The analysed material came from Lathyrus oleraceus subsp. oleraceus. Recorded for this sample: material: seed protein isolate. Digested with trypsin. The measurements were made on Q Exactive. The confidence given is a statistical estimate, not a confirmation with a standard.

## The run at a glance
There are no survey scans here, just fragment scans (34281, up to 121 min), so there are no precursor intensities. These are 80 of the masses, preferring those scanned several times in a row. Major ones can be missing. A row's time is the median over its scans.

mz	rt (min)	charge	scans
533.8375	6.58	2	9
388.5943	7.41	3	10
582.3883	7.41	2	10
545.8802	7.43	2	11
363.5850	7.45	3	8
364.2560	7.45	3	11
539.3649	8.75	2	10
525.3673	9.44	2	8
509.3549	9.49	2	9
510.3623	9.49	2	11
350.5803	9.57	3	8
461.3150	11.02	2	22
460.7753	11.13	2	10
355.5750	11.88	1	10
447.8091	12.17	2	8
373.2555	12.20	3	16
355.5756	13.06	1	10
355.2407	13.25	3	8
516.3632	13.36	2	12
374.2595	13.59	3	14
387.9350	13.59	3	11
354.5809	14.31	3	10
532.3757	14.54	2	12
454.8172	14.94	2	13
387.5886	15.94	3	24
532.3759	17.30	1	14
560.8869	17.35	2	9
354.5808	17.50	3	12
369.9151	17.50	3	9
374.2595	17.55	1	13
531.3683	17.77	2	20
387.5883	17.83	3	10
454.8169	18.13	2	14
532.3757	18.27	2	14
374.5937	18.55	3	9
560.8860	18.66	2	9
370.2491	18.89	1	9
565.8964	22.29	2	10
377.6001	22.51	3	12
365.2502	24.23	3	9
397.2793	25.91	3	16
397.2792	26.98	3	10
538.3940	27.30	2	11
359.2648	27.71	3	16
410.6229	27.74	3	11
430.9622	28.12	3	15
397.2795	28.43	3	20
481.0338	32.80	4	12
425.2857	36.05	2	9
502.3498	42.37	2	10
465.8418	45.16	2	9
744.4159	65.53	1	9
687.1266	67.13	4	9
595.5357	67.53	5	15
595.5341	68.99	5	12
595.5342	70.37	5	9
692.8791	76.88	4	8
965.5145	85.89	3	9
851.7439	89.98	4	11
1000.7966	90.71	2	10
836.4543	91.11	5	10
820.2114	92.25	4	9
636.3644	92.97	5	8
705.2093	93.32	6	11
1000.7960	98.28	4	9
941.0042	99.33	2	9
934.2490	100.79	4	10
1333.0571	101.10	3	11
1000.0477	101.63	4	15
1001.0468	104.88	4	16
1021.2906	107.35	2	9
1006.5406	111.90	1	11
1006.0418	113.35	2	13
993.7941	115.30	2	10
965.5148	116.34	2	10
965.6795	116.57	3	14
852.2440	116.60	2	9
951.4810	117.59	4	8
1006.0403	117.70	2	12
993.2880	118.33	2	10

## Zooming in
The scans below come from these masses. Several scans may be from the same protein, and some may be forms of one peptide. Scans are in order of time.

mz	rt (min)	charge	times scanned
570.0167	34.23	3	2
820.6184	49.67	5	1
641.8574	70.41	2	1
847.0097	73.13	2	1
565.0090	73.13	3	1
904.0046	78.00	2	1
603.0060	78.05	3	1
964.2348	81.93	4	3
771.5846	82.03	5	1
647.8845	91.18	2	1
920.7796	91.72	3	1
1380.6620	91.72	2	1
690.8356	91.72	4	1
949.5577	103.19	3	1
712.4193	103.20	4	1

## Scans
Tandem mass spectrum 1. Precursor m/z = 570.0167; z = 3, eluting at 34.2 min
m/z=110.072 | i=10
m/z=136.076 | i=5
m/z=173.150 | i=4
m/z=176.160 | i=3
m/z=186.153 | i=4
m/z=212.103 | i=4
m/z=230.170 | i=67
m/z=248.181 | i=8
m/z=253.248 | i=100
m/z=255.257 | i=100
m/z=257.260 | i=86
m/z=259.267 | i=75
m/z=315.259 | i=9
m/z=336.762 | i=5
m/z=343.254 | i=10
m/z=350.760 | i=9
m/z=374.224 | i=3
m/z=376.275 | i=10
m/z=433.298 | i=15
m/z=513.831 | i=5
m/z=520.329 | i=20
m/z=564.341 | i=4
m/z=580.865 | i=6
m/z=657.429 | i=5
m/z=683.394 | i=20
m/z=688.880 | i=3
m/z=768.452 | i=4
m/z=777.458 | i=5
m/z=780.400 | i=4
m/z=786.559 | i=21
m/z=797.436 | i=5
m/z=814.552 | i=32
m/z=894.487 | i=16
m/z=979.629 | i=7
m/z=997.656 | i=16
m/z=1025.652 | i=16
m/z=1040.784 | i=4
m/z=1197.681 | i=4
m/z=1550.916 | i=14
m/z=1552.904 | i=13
Top hit: (tmt)-IK(tmt)NPNYSGK(tmt)
Certainty: confident, 99%
From: Calreticulin (KIW84_064128, A0A9D4WAS3)
Marked peaks: 376.275 (y1), 433.298 (y2), 520.329 (y3), 683.394 (y4), 797.436 (y5), 894.487 (y6), 343.254 (b1), 350.760 (b2^2+), 814.552 (b3), 1025.652 (b5), 315.259 (a1), 786.559 (a3), 997.656 (a5), 564.341 (p-17^3+), 136.076 (immonium Y), 230.170 (tag ion)

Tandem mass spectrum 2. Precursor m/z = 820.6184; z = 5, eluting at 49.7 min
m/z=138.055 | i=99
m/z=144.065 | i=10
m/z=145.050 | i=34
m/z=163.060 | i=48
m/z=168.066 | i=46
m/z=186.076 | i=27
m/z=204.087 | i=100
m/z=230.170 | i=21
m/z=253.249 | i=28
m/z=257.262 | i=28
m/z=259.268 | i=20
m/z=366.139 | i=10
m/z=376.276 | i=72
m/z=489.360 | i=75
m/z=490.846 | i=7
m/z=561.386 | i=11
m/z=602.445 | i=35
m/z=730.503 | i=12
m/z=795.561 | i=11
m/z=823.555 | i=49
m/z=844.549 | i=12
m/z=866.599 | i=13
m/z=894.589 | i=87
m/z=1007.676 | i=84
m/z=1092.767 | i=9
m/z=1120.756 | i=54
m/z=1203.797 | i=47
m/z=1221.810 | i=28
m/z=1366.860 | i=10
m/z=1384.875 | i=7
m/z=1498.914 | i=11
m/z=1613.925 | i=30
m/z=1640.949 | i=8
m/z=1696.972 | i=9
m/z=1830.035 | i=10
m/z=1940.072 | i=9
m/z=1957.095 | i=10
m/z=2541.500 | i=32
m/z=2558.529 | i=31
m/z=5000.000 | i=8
Top hit: no peptide assigned

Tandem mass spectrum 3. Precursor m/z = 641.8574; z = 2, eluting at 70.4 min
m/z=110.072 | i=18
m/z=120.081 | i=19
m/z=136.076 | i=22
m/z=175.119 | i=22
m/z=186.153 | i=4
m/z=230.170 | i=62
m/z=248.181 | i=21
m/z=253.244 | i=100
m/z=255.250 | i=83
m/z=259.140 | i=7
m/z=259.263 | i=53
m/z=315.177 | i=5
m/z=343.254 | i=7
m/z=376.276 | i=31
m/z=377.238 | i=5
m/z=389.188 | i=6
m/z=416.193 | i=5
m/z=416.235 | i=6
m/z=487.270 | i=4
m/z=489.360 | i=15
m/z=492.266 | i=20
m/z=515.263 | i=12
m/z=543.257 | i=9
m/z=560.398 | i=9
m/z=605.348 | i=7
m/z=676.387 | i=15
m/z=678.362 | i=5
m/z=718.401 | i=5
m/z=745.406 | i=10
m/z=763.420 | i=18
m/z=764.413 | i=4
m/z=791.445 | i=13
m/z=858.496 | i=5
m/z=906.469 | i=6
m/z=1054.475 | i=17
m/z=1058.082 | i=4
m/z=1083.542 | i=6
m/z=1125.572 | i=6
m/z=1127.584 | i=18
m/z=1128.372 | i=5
Top hit: (tmt)-FDLASIMTR
Certainty: confident, 99%
From: isoamylase (KIW84_070604, A0A9D4ZS23)
Marked peaks: 175.119 (y1), 678.362 (y6), 791.445 (y7), 906.469 (y8), 377.238 (b1), 492.266 (b2), 605.348 (b3), 676.387 (b4), 763.420 (b5), 259.140 (y2-17), 745.406 (b5-18), 858.496 (b6-18), 120.081 (immonium F), 230.170 (tag ion)

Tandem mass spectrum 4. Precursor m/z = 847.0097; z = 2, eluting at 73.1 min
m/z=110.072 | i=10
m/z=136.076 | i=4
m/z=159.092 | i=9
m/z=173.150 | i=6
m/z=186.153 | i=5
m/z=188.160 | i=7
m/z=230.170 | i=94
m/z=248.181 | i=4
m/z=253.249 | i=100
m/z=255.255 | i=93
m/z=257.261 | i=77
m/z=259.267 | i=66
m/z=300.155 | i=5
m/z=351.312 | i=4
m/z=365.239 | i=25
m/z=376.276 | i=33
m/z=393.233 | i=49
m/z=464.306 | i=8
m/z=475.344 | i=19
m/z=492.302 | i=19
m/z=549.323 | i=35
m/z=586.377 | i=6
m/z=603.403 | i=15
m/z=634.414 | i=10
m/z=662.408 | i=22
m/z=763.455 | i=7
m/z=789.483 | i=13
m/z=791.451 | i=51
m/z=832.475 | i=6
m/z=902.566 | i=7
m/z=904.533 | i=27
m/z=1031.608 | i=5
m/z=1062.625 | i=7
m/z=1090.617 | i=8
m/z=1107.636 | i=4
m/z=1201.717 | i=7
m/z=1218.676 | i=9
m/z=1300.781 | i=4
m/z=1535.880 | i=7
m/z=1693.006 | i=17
Top hit: (tmt)-YVGIELWQVK(tmt)
Certainty: confident, 99%
From: Calreticulin (KIW84_064128, A0A9D4WAS3)
Marked peaks: 376.276 (y1), 475.344 (y2), 603.403 (y3), 789.483 (y4), 902.566 (y5), 1031.608 (y6), 1201.717 (y8), 1300.781 (y9), 393.233 (b1), 492.302 (b2), 549.323 (b3), 662.408 (b4), 791.451 (b5), 904.533 (b6), 1090.617 (b7), 1218.676 (b8), 586.377 (y3-17), 365.239 (a1), 464.306 (a2), 634.414 (a4), 763.455 (a5), 1062.625 (a7), 1693.006 (p), 300.155 (internal GIE), 136.076 (immonium Y), 159.092 (immonium W), 230.170 (tag ion)

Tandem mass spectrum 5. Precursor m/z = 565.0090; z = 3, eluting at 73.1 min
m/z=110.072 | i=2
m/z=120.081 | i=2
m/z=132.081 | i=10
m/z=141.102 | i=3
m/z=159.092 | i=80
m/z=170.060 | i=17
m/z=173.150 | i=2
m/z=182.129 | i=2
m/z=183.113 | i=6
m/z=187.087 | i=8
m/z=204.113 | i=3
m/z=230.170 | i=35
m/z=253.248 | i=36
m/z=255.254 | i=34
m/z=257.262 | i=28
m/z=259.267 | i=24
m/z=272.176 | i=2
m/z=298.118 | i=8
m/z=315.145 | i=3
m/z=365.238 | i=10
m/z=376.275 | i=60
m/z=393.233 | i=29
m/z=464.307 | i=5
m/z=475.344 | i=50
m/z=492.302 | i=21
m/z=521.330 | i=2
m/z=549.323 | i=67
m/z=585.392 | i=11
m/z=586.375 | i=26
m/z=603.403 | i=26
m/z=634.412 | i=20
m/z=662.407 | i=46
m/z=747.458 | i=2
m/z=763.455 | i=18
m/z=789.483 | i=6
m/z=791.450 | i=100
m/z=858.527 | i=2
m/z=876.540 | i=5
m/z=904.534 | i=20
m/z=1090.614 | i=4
The same neutral mass as scan 4, in a different charge state and at about the same time. The peaks in common include scan 4's b4, b5, b6, b7, y1, y2, y3 and y4.
Top hit: (tmt)-YVGIELWQVK(tmt)
Certainty: confident, 99%
From: Calreticulin (KIW84_064128, A0A9D4WAS3)
Marked peaks: 376.275 (y1), 475.344 (y2), 603.403 (y3), 789.483 (y4), 393.233 (b1), 492.302 (b2), 549.323 (b3), 662.407 (b4), 791.450 (b5), 904.534 (b6), 1090.614 (b7), 585.392 (y3-18), 586.375 (y3-17), 365.238 (a1), 464.307 (a2), 521.330 (a3), 634.412 (a4), 763.455 (a5), 876.540 (a6), 315.145 (internal WQ), 159.092 (immonium W), 230.170 (tag ion)

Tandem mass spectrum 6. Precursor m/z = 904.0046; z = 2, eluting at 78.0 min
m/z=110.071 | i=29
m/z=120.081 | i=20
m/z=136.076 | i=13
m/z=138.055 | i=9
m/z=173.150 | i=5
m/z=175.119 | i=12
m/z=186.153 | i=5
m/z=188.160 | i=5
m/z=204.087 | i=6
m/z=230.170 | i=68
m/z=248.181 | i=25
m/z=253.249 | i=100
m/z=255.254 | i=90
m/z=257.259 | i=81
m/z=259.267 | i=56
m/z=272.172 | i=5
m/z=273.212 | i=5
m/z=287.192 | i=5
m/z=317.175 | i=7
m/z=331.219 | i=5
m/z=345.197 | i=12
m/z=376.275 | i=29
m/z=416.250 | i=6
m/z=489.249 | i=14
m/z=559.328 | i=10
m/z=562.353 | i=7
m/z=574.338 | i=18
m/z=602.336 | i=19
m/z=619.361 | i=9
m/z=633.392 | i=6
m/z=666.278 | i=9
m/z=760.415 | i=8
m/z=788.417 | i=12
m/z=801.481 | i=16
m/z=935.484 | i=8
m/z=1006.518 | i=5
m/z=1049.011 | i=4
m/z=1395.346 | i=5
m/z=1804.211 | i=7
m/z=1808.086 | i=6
Top hit: (tmt)-DSGLWFAPAAWK(tmt)
Certainty: confident, 99%
From: glucan endo-1,3-beta-D-glucosidase (KIW84_011601, A0A9D5GVE3)
Marked peaks: 376.275 (y1), 562.353 (y2), 633.392 (y3), 801.481 (y5), 345.197 (b1), 489.249 (b3), 602.336 (b4), 788.417 (b5), 935.484 (b6), 1006.518 (b7), 574.338 (a4), 760.415 (a5), 120.081 (immonium F), 230.170 (tag ion)

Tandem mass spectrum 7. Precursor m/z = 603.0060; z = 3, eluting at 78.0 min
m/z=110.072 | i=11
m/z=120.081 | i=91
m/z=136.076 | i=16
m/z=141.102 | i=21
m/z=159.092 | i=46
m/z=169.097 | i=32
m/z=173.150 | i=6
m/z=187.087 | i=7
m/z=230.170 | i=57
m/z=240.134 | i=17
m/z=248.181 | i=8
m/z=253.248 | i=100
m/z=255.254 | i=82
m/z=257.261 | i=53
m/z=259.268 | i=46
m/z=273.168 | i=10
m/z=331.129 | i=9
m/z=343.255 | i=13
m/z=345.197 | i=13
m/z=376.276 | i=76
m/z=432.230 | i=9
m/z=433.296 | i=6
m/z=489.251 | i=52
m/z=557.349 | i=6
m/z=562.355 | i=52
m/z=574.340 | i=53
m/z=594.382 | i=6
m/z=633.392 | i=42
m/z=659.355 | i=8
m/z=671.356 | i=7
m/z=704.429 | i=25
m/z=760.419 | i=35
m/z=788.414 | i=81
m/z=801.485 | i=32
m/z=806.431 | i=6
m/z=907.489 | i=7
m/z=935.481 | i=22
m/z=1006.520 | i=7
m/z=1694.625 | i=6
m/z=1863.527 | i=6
Same neutral mass as scan 6, at another charge and at about the same time. The peaks in common include that scan's b3, b5, b6, b7, y1, y2, y3 and y5.
Top hit: (tmt)-DSGLWFAPAAWK(tmt)
Certainty: confident, 99%
From: glucan endo-1,3-beta-D-glucosidase (KIW84_011601, A0A9D5GVE3)
Marked peaks: 376.276 (y1), 562.355 (y2), 633.392 (y3), 704.429 (y4), 801.485 (y5), 345.197 (b1), 432.230 (b2), 489.251 (b3), 788.414 (b5), 935.481 (b6), 1006.520 (b7), 273.168 (y2-17^2+), 760.419 (a5), 907.489 (a6), 141.102 (internal AP-28), 169.097 (internal AP), 240.134 (internal APA), 120.081 (immonium F), 159.092 (immonium W), 230.170 (tag ion)

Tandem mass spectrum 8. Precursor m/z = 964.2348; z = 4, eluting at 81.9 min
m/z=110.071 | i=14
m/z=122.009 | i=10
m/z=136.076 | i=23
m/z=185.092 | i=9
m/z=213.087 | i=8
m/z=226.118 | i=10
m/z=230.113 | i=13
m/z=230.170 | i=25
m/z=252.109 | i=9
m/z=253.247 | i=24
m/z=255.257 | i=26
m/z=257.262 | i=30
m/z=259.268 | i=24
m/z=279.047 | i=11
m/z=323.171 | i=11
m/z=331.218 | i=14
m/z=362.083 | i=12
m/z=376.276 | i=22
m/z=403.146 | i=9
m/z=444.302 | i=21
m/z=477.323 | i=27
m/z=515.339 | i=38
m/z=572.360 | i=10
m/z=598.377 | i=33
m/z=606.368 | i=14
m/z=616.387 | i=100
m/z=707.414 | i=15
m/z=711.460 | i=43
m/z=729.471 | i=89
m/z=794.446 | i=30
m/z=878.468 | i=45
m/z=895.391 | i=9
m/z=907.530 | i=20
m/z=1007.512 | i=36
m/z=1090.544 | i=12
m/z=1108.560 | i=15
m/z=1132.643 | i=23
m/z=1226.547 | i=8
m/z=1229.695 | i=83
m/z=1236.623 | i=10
Top hit: [+229.1629]-TLATIC[+45.9877]ETQYPSPC[+45.9877]VGIHNQFPPQLSTETK[+229.1629]
Certainty: fairly confident, 90%
From: Low-temperature-induced 65 kDa protein (KIW84_012911, A0A9D5BIT4)
Marked peaks: 376.276 (y1), 477.323 (y2), 606.368 (y3), 707.414 (y4), 794.446 (y5), 907.530 (y6), 1132.643 (y8), 1229.695 (y9), 331.218 (b1), 444.302 (b2), 515.339 (b3), 616.387 (b4), 729.471 (b5), 878.468 (b6), 1007.512 (b7), 1108.560 (b8), 1236.623 (b9), 598.377 (b4-18), 711.460 (b5-18), 1090.544 (b8-18), 185.092 (internal PS), 226.118 (internal PQ), 230.113 (internal TQ), 252.109 (internal HN), 279.047 (internal C[+45.9877]E), 323.171 (internal PPQ), 403.146 (internal PC[+45.9877]VG), 110.071 (immonium H), 136.076 (immonium Y), 230.170 (tag ion)

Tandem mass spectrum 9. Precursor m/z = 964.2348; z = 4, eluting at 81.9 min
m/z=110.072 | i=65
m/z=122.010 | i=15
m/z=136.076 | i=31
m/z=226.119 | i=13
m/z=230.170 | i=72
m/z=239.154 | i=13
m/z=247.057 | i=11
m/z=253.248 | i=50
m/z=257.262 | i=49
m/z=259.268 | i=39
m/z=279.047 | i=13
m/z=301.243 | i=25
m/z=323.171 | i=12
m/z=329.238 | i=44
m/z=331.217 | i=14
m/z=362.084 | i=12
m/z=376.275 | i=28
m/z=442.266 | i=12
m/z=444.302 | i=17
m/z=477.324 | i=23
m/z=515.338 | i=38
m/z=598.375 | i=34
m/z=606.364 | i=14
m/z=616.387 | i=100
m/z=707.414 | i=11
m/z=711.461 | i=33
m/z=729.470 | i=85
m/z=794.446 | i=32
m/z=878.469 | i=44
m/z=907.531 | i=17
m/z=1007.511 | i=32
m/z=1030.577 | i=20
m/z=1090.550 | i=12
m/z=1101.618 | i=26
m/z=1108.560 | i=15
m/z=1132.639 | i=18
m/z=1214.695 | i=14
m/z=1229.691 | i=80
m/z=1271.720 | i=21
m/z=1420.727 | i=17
Same precursor as scan 8 and at about the same time. Recurring here: scan 8's y1, y2, y3, y4, y5, y6, y8 and y9.
Top hit: [+229.1629]-TLATIC[+45.9877]ETQYPSPC[+45.9877]VGIHNQFPPQLSTETK[+229.1629]
Certainty: fairly confident, 90%
From: Low-temperature-induced 65 kDa protein (KIW84_012911, A0A9D5BIT4)
Marked peaks: 376.275 (y1), 477.324 (y2), 606.364 (y3), 707.414 (y4), 794.446 (y5), 907.531 (y6), 1132.639 (y8), 1229.691 (y9), 331.217 (b1), 444.302 (b2), 515.338 (b3), 616.387 (b4), 729.470 (b5), 878.469 (b6), 1007.511 (b7), 1108.560 (b8), 598.375 (b4-18), 711.461 (b5-18), 1090.550 (b8-18), 226.119 (internal PQ), 247.057 (internal PC[+45.9877]), 279.047 (internal C[+45.9877]E), 323.171 (internal PPQ), 110.072 (immonium H), 136.076 (immonium Y), 230.170 (tag ion)

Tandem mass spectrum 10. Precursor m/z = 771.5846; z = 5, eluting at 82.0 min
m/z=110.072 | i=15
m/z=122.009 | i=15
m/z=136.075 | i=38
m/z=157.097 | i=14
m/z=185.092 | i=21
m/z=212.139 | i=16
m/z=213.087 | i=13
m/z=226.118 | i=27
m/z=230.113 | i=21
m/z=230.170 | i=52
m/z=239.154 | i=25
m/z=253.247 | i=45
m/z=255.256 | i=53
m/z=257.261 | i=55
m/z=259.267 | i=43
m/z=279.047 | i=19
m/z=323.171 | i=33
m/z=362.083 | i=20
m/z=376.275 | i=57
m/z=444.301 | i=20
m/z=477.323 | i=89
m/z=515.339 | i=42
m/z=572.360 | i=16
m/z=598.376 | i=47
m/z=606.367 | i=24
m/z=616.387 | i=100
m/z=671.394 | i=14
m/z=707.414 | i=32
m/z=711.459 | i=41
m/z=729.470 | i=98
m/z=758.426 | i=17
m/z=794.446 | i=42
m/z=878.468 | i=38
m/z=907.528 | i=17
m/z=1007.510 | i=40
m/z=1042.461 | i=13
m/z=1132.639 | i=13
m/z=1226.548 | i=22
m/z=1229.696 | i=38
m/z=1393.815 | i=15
Same neutral mass as scan 8, in a different charge state and at about the same time. The peaks in common include scan 8's y1, y2, y3, y4, y5, y6, y8 and y9.
Top hit: [+229.1629]-TLATIC[+45.9877]ETQYPSPC[+45.9877]VGIHNQFPPQLSTETK[+229.1629]
Certainty: fairly confident, 90%
From: Low-temperature-induced 65 kDa protein (KIW84_012911, A0A9D5BIT4)
Marked peaks: 376.275 (y1), 477.323 (y2), 606.367 (y3), 707.414 (y4), 794.446 (y5), 907.528 (y6), 1132.639 (y8), 1229.696 (y9), 444.301 (b2), 515.339 (b3), 616.387 (b4), 729.470 (b5), 878.468 (b6), 1007.510 (b7), 598.376 (b4-18), 711.459 (b5-18), 157.097 (internal VG), 185.092 (internal PS), 226.118 (internal PQ), 230.113 (internal TQ), 279.047 (internal C[+45.9877]E), 323.171 (internal PPQ), 110.072 (immonium H), 136.075 (immonium Y), 230.170 (tag ion)

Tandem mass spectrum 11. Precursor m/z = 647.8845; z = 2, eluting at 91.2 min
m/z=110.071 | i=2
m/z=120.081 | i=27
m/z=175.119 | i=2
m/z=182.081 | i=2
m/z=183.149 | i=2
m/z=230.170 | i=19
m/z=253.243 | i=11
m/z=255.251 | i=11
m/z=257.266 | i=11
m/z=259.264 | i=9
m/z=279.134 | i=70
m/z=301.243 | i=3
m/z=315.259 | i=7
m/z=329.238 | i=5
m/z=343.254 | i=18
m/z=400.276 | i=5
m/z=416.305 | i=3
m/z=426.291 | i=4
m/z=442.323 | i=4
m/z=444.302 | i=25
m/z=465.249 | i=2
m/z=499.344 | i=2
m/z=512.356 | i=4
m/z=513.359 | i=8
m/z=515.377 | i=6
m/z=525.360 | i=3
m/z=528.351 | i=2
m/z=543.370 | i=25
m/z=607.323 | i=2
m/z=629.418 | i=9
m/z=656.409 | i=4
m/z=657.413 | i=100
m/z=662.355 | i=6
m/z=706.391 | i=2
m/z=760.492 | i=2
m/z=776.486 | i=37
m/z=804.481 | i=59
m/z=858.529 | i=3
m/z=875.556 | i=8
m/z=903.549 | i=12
Top hit: (tmt)-LTVNFVLPY
Certainty: confident, 99%
From: ATP synthase subunit delta', mitochondrial (Q41000)
Marked peaks: 182.081 (y1), 279.134 (y2), 343.254 (b1), 444.302 (b2), 543.370 (b3), 657.413 (b4), 804.481 (b5), 903.549 (b6), 426.291 (b2-18), 525.360 (b3-18), 315.259 (a1), 416.305 (a2), 515.377 (a3), 629.418 (a4), 776.486 (a5), 875.556 (a6), 120.081 (immonium F), 230.170 (tag ion)

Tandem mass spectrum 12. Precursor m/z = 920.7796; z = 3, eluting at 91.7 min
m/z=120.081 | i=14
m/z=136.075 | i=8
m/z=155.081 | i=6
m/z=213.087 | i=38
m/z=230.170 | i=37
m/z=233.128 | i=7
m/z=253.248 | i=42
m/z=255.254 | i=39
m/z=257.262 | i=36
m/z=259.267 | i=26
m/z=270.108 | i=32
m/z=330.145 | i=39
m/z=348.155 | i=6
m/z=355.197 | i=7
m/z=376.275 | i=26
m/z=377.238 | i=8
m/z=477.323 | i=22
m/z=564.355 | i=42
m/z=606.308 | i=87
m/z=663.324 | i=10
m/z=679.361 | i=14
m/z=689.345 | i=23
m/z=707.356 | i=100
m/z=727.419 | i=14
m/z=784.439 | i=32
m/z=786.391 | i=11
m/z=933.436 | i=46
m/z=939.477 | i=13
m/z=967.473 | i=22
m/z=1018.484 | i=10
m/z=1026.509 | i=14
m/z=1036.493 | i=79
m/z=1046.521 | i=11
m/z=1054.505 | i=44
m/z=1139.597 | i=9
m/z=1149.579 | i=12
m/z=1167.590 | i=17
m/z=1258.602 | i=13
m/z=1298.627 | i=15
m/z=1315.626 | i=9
Top hit: [+229.1629]-FGGDTPYSIMFGPDIC[+45.9877]GYSTK[+229.1629]
Certainty: fairly confident, 90%
From: Calreticulin (KIW84_064128, A0A9D4WAS3)
Marked peaks: 376.275 (y1), 477.323 (y2), 564.355 (y3), 727.419 (y4), 784.439 (y5), 933.436 (y6), 1046.521 (y7), 1258.602 (y9), 1315.626 (y10), 377.238 (b1), 606.308 (b4), 707.356 (b5), 967.473 (b7), 1054.505 (b8), 1167.590 (b9), 1298.627 (b10), 1018.484 (y16-18^2+), 689.345 (b5-18), 786.391 (b6-18), 1036.493 (b8-18), 1149.579 (b9-18), 679.361 (a5), 939.477 (a7), 1026.509 (a8), 1139.597 (a9), 155.081 (internal GP), 213.087 (internal PD), 270.108 (internal GPD), 330.145 (internal PYS-18), 348.155 (internal PYS), 120.081 (immonium F), 136.075 (immonium Y), 230.170 (tag ion)

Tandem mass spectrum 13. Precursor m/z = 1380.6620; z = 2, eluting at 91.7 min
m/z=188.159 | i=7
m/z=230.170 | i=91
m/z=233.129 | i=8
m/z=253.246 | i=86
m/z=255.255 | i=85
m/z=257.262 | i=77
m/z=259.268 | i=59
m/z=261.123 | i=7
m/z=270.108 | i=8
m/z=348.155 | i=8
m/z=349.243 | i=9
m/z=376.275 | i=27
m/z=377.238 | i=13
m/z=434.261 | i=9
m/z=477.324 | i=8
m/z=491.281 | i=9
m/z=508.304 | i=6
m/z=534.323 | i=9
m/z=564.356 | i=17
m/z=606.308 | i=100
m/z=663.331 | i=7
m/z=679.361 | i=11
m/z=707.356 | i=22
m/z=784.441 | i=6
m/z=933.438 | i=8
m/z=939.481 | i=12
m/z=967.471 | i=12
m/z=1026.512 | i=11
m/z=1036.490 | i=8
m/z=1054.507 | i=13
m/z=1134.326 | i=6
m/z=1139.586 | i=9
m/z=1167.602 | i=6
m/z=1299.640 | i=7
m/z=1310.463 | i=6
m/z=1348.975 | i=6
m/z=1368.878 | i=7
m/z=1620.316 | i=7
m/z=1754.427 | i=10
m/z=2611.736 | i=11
Same neutral mass as scan 12, in a different charge state and at about the same time. Shared peaks include scan 12's b5, b7, b8, y1, y2, y3, y5 and y6.
Top hit: [+229.1629]-FGGDTPYSIMFGPDIC[+45.9877]GYSTK[+229.1629]
Certainty: fairly confident, 90%
From: Calreticulin (KIW84_064128, A0A9D4WAS3)
Marked peaks: 376.275 (y1), 477.324 (y2), 564.356 (y3), 784.441 (y5), 933.438 (y6), 377.238 (b1), 434.261 (b2), 491.281 (b3), 606.308 (b4), 707.356 (b5), 967.471 (b7), 1054.507 (b8), 1036.490 (b8-18), 349.243 (a1), 679.361 (a5), 939.481 (a7), 1026.512 (a8), 270.108 (internal GPD), 348.155 (internal PYS), 230.170 (tag ion)

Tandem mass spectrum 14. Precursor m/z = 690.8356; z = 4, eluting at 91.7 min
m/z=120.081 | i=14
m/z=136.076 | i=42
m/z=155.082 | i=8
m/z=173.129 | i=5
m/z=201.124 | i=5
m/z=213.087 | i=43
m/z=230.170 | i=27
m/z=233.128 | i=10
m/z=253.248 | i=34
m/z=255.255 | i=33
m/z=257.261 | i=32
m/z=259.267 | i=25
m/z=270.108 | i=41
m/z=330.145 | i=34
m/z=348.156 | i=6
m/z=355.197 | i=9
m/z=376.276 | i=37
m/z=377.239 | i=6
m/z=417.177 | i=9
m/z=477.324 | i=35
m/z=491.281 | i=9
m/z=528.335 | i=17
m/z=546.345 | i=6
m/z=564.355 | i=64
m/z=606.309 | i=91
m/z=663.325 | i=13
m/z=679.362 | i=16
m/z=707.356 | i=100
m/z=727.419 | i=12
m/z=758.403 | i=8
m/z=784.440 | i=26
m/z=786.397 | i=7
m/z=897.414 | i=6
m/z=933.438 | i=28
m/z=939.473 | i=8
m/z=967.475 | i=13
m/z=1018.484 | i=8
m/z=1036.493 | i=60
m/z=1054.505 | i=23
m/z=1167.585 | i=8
The same neutral mass as scan 12, at another charge and at about the same time. Shared peaks include that scan's b8, b9, y1, y2, y3, y4, y5 and y6.
Top hit: [+229.1629]-FGGDTPYSIMFGPDIC[+45.9877]GYSTK[+229.1629]
Certainty: fairly confident, 90%
From: Calreticulin (KIW84_064128, A0A9D4WAS3)
Marked peaks: 376.276 (y1), 477.324 (y2), 564.355 (y3), 727.419 (y4), 784.440 (y5), 933.438 (y6), 377.239 (b1), 491.281 (b3), 606.309 (b4), 707.356 (b5), 967.475 (b7), 1054.505 (b8), 1167.585 (b9), 546.345 (y3-18), 1018.484 (y16-18^2+), 786.397 (b6-18), 1036.493 (b8-18), 679.362 (a5), 939.473 (a7), 155.082 (internal GP), 173.129 (internal SI-28), 201.124 (internal SI), 213.087 (internal PD), 270.108 (internal GPD), 330.145 (internal PYS-18), 348.156 (internal PYS), 417.177 (internal FGPD), 120.081 (immonium F), 136.076 (immonium Y), 230.170 (tag ion)

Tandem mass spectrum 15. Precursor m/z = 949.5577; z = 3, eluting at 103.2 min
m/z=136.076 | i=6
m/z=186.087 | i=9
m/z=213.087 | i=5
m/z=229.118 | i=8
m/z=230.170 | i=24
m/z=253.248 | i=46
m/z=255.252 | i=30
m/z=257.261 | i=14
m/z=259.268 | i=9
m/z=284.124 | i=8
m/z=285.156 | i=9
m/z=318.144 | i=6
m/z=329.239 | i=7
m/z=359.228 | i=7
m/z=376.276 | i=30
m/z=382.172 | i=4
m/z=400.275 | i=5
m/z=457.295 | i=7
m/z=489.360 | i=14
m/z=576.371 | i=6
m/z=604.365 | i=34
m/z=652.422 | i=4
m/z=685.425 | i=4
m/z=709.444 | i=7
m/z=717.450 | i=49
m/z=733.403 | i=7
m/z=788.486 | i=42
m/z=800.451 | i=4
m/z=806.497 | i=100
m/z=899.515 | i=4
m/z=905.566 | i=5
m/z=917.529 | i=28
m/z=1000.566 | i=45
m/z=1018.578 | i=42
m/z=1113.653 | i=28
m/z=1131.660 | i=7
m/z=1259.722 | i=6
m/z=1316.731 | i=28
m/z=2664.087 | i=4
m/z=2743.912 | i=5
Top hit: (tmt)-VAGFIAETIQGVGGAVELVPGYLK(tmt)
Certainty: confident, 99%
From: alanine--glyoxylate transaminase (KIW84_071404, A0A9D4VJC9)
Marked peaks: 376.276 (y1), 489.360 (y2), 652.422 (y3), 709.444 (y4), 806.497 (y5), 905.566 (y6), 329.239 (b1), 400.275 (b2), 457.295 (b3), 604.365 (b4), 717.450 (b5), 788.486 (b6), 917.529 (b7), 1018.578 (b8), 1131.660 (b9), 1259.722 (b10), 1316.731 (b11), 899.515 (b7-18), 1000.566 (b8-18), 1113.653 (b9-18), 576.371 (a4), 186.087 (internal QG), 229.118 (internal VE), 285.156 (internal QGV), 318.144 (internal PGY), 136.076 (immonium Y), 230.170 (tag ion)

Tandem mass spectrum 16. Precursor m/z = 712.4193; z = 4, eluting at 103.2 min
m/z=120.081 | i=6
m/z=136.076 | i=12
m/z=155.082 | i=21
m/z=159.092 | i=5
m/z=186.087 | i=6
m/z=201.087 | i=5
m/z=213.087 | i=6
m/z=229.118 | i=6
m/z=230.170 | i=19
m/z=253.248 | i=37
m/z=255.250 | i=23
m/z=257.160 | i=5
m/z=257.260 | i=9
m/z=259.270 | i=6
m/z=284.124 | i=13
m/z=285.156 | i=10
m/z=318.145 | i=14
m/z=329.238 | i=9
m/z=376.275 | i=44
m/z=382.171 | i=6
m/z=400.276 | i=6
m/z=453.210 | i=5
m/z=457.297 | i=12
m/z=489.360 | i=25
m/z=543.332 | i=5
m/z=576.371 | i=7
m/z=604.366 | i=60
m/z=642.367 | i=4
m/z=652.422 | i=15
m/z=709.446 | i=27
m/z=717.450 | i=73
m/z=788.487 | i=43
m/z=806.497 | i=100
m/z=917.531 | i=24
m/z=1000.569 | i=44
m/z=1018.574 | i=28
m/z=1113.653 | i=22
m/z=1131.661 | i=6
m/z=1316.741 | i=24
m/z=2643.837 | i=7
Same neutral mass as scan 15, at another charge and at about the same time. The peaks in common include scan 15's b8, b9, b11, y1, y2, y3, y4 and y5.
Top hit: (tmt)-VAGFIAETIQGVGGAVELVPGYLK(tmt)
Certainty: confident, 99%
From: alanine--glyoxylate transaminase (KIW84_071404, A0A9D4VJC9)
Marked peaks: 376.275 (y1), 489.360 (y2), 652.422 (y3), 709.446 (y4), 806.497 (y5), 329.238 (b1), 400.276 (b2), 457.297 (b3), 604.366 (b4), 717.450 (b5), 788.487 (b6), 917.531 (b7), 1018.574 (b8), 1131.661 (b9), 1316.741 (b11), 1000.569 (b8-18), 1113.653 (b9-18), 576.371 (a4), 155.082 (internal PG), 186.087 (internal QG), 201.087 (internal AE), 229.118 (internal VE), 285.156 (internal QGV), 318.145 (internal PGY), 120.081 (immonium F), 136.076 (immonium Y), 230.170 (tag ion)

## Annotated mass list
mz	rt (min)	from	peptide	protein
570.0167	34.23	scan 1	(tmt)-IK(tmt)NPNYSGK(tmt)	Calreticulin (A0A9D4WAS3)
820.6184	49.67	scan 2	unassigned	-
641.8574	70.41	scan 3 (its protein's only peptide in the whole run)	(tmt)-FDLASIMTR	isoamylase (A0A9D4ZS23) (rests on one peptide)
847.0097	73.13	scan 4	(tmt)-YVGIELWQVK(tmt)	Calreticulin (A0A9D4WAS3)
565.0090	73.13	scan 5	(tmt)-YVGIELWQVK(tmt)	Calreticulin (A0A9D4WAS3)
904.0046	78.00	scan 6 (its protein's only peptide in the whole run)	(tmt)-DSGLWFAPAAWK(tmt)	glucan endo-1,3-beta-D-glucosidase (A0A9D5GVE3) (rests on one peptide)
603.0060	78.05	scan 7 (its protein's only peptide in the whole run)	(tmt)-DSGLWFAPAAWK(tmt)	glucan endo-1,3-beta-D-glucosidase (A0A9D5GVE3) (rests on one peptide)
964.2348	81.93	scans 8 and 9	[+229.1629]-TLATIC[+45.9877]ETQYPSPC[+45.9877]VGIHNQFPPQLSTETK[+229.1629]	Low-temperature-induced 65 kDa protein (A0A9D5BIT4)
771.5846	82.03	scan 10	[+229.1629]-TLATIC[+45.9877]ETQYPSPC[+45.9877]VGIHNQFPPQLSTETK[+229.1629]	Low-temperature-induced 65 kDa protein (A0A9D5BIT4)
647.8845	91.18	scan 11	(tmt)-LTVNFVLPY	ATP synthase subunit delta', mitochondrial (Q41000)
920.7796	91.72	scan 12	[+229.1629]-FGGDTPYSIMFGPDIC[+45.9877]GYSTK[+229.1629]	Calreticulin (A0A9D4WAS3)
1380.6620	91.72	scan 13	[+229.1629]-FGGDTPYSIMFGPDIC[+45.9877]GYSTK[+229.1629]	Calreticulin (A0A9D4WAS3)
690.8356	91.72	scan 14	[+229.1629]-FGGDTPYSIMFGPDIC[+45.9877]GYSTK[+229.1629]	Calreticulin (A0A9D4WAS3)
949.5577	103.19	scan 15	(tmt)-VAGFIAETIQGVGGAVELVPGYLK(tmt)	alanine--glyoxylate transaminase (A0A9D4VJC9)
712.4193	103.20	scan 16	(tmt)-VAGFIAETIQGVGGAVELVPGYLK(tmt)	alanine--glyoxylate transaminase (A0A9D4VJC9)

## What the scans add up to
- Scans 1, 4, 5, 12, 13 and 14: 3 peptides of Calreticulin (KIW84_064128, A0A9D4WAS3). These scans cover residues 127-147, 286-294 and 318-327 of its 419 residues.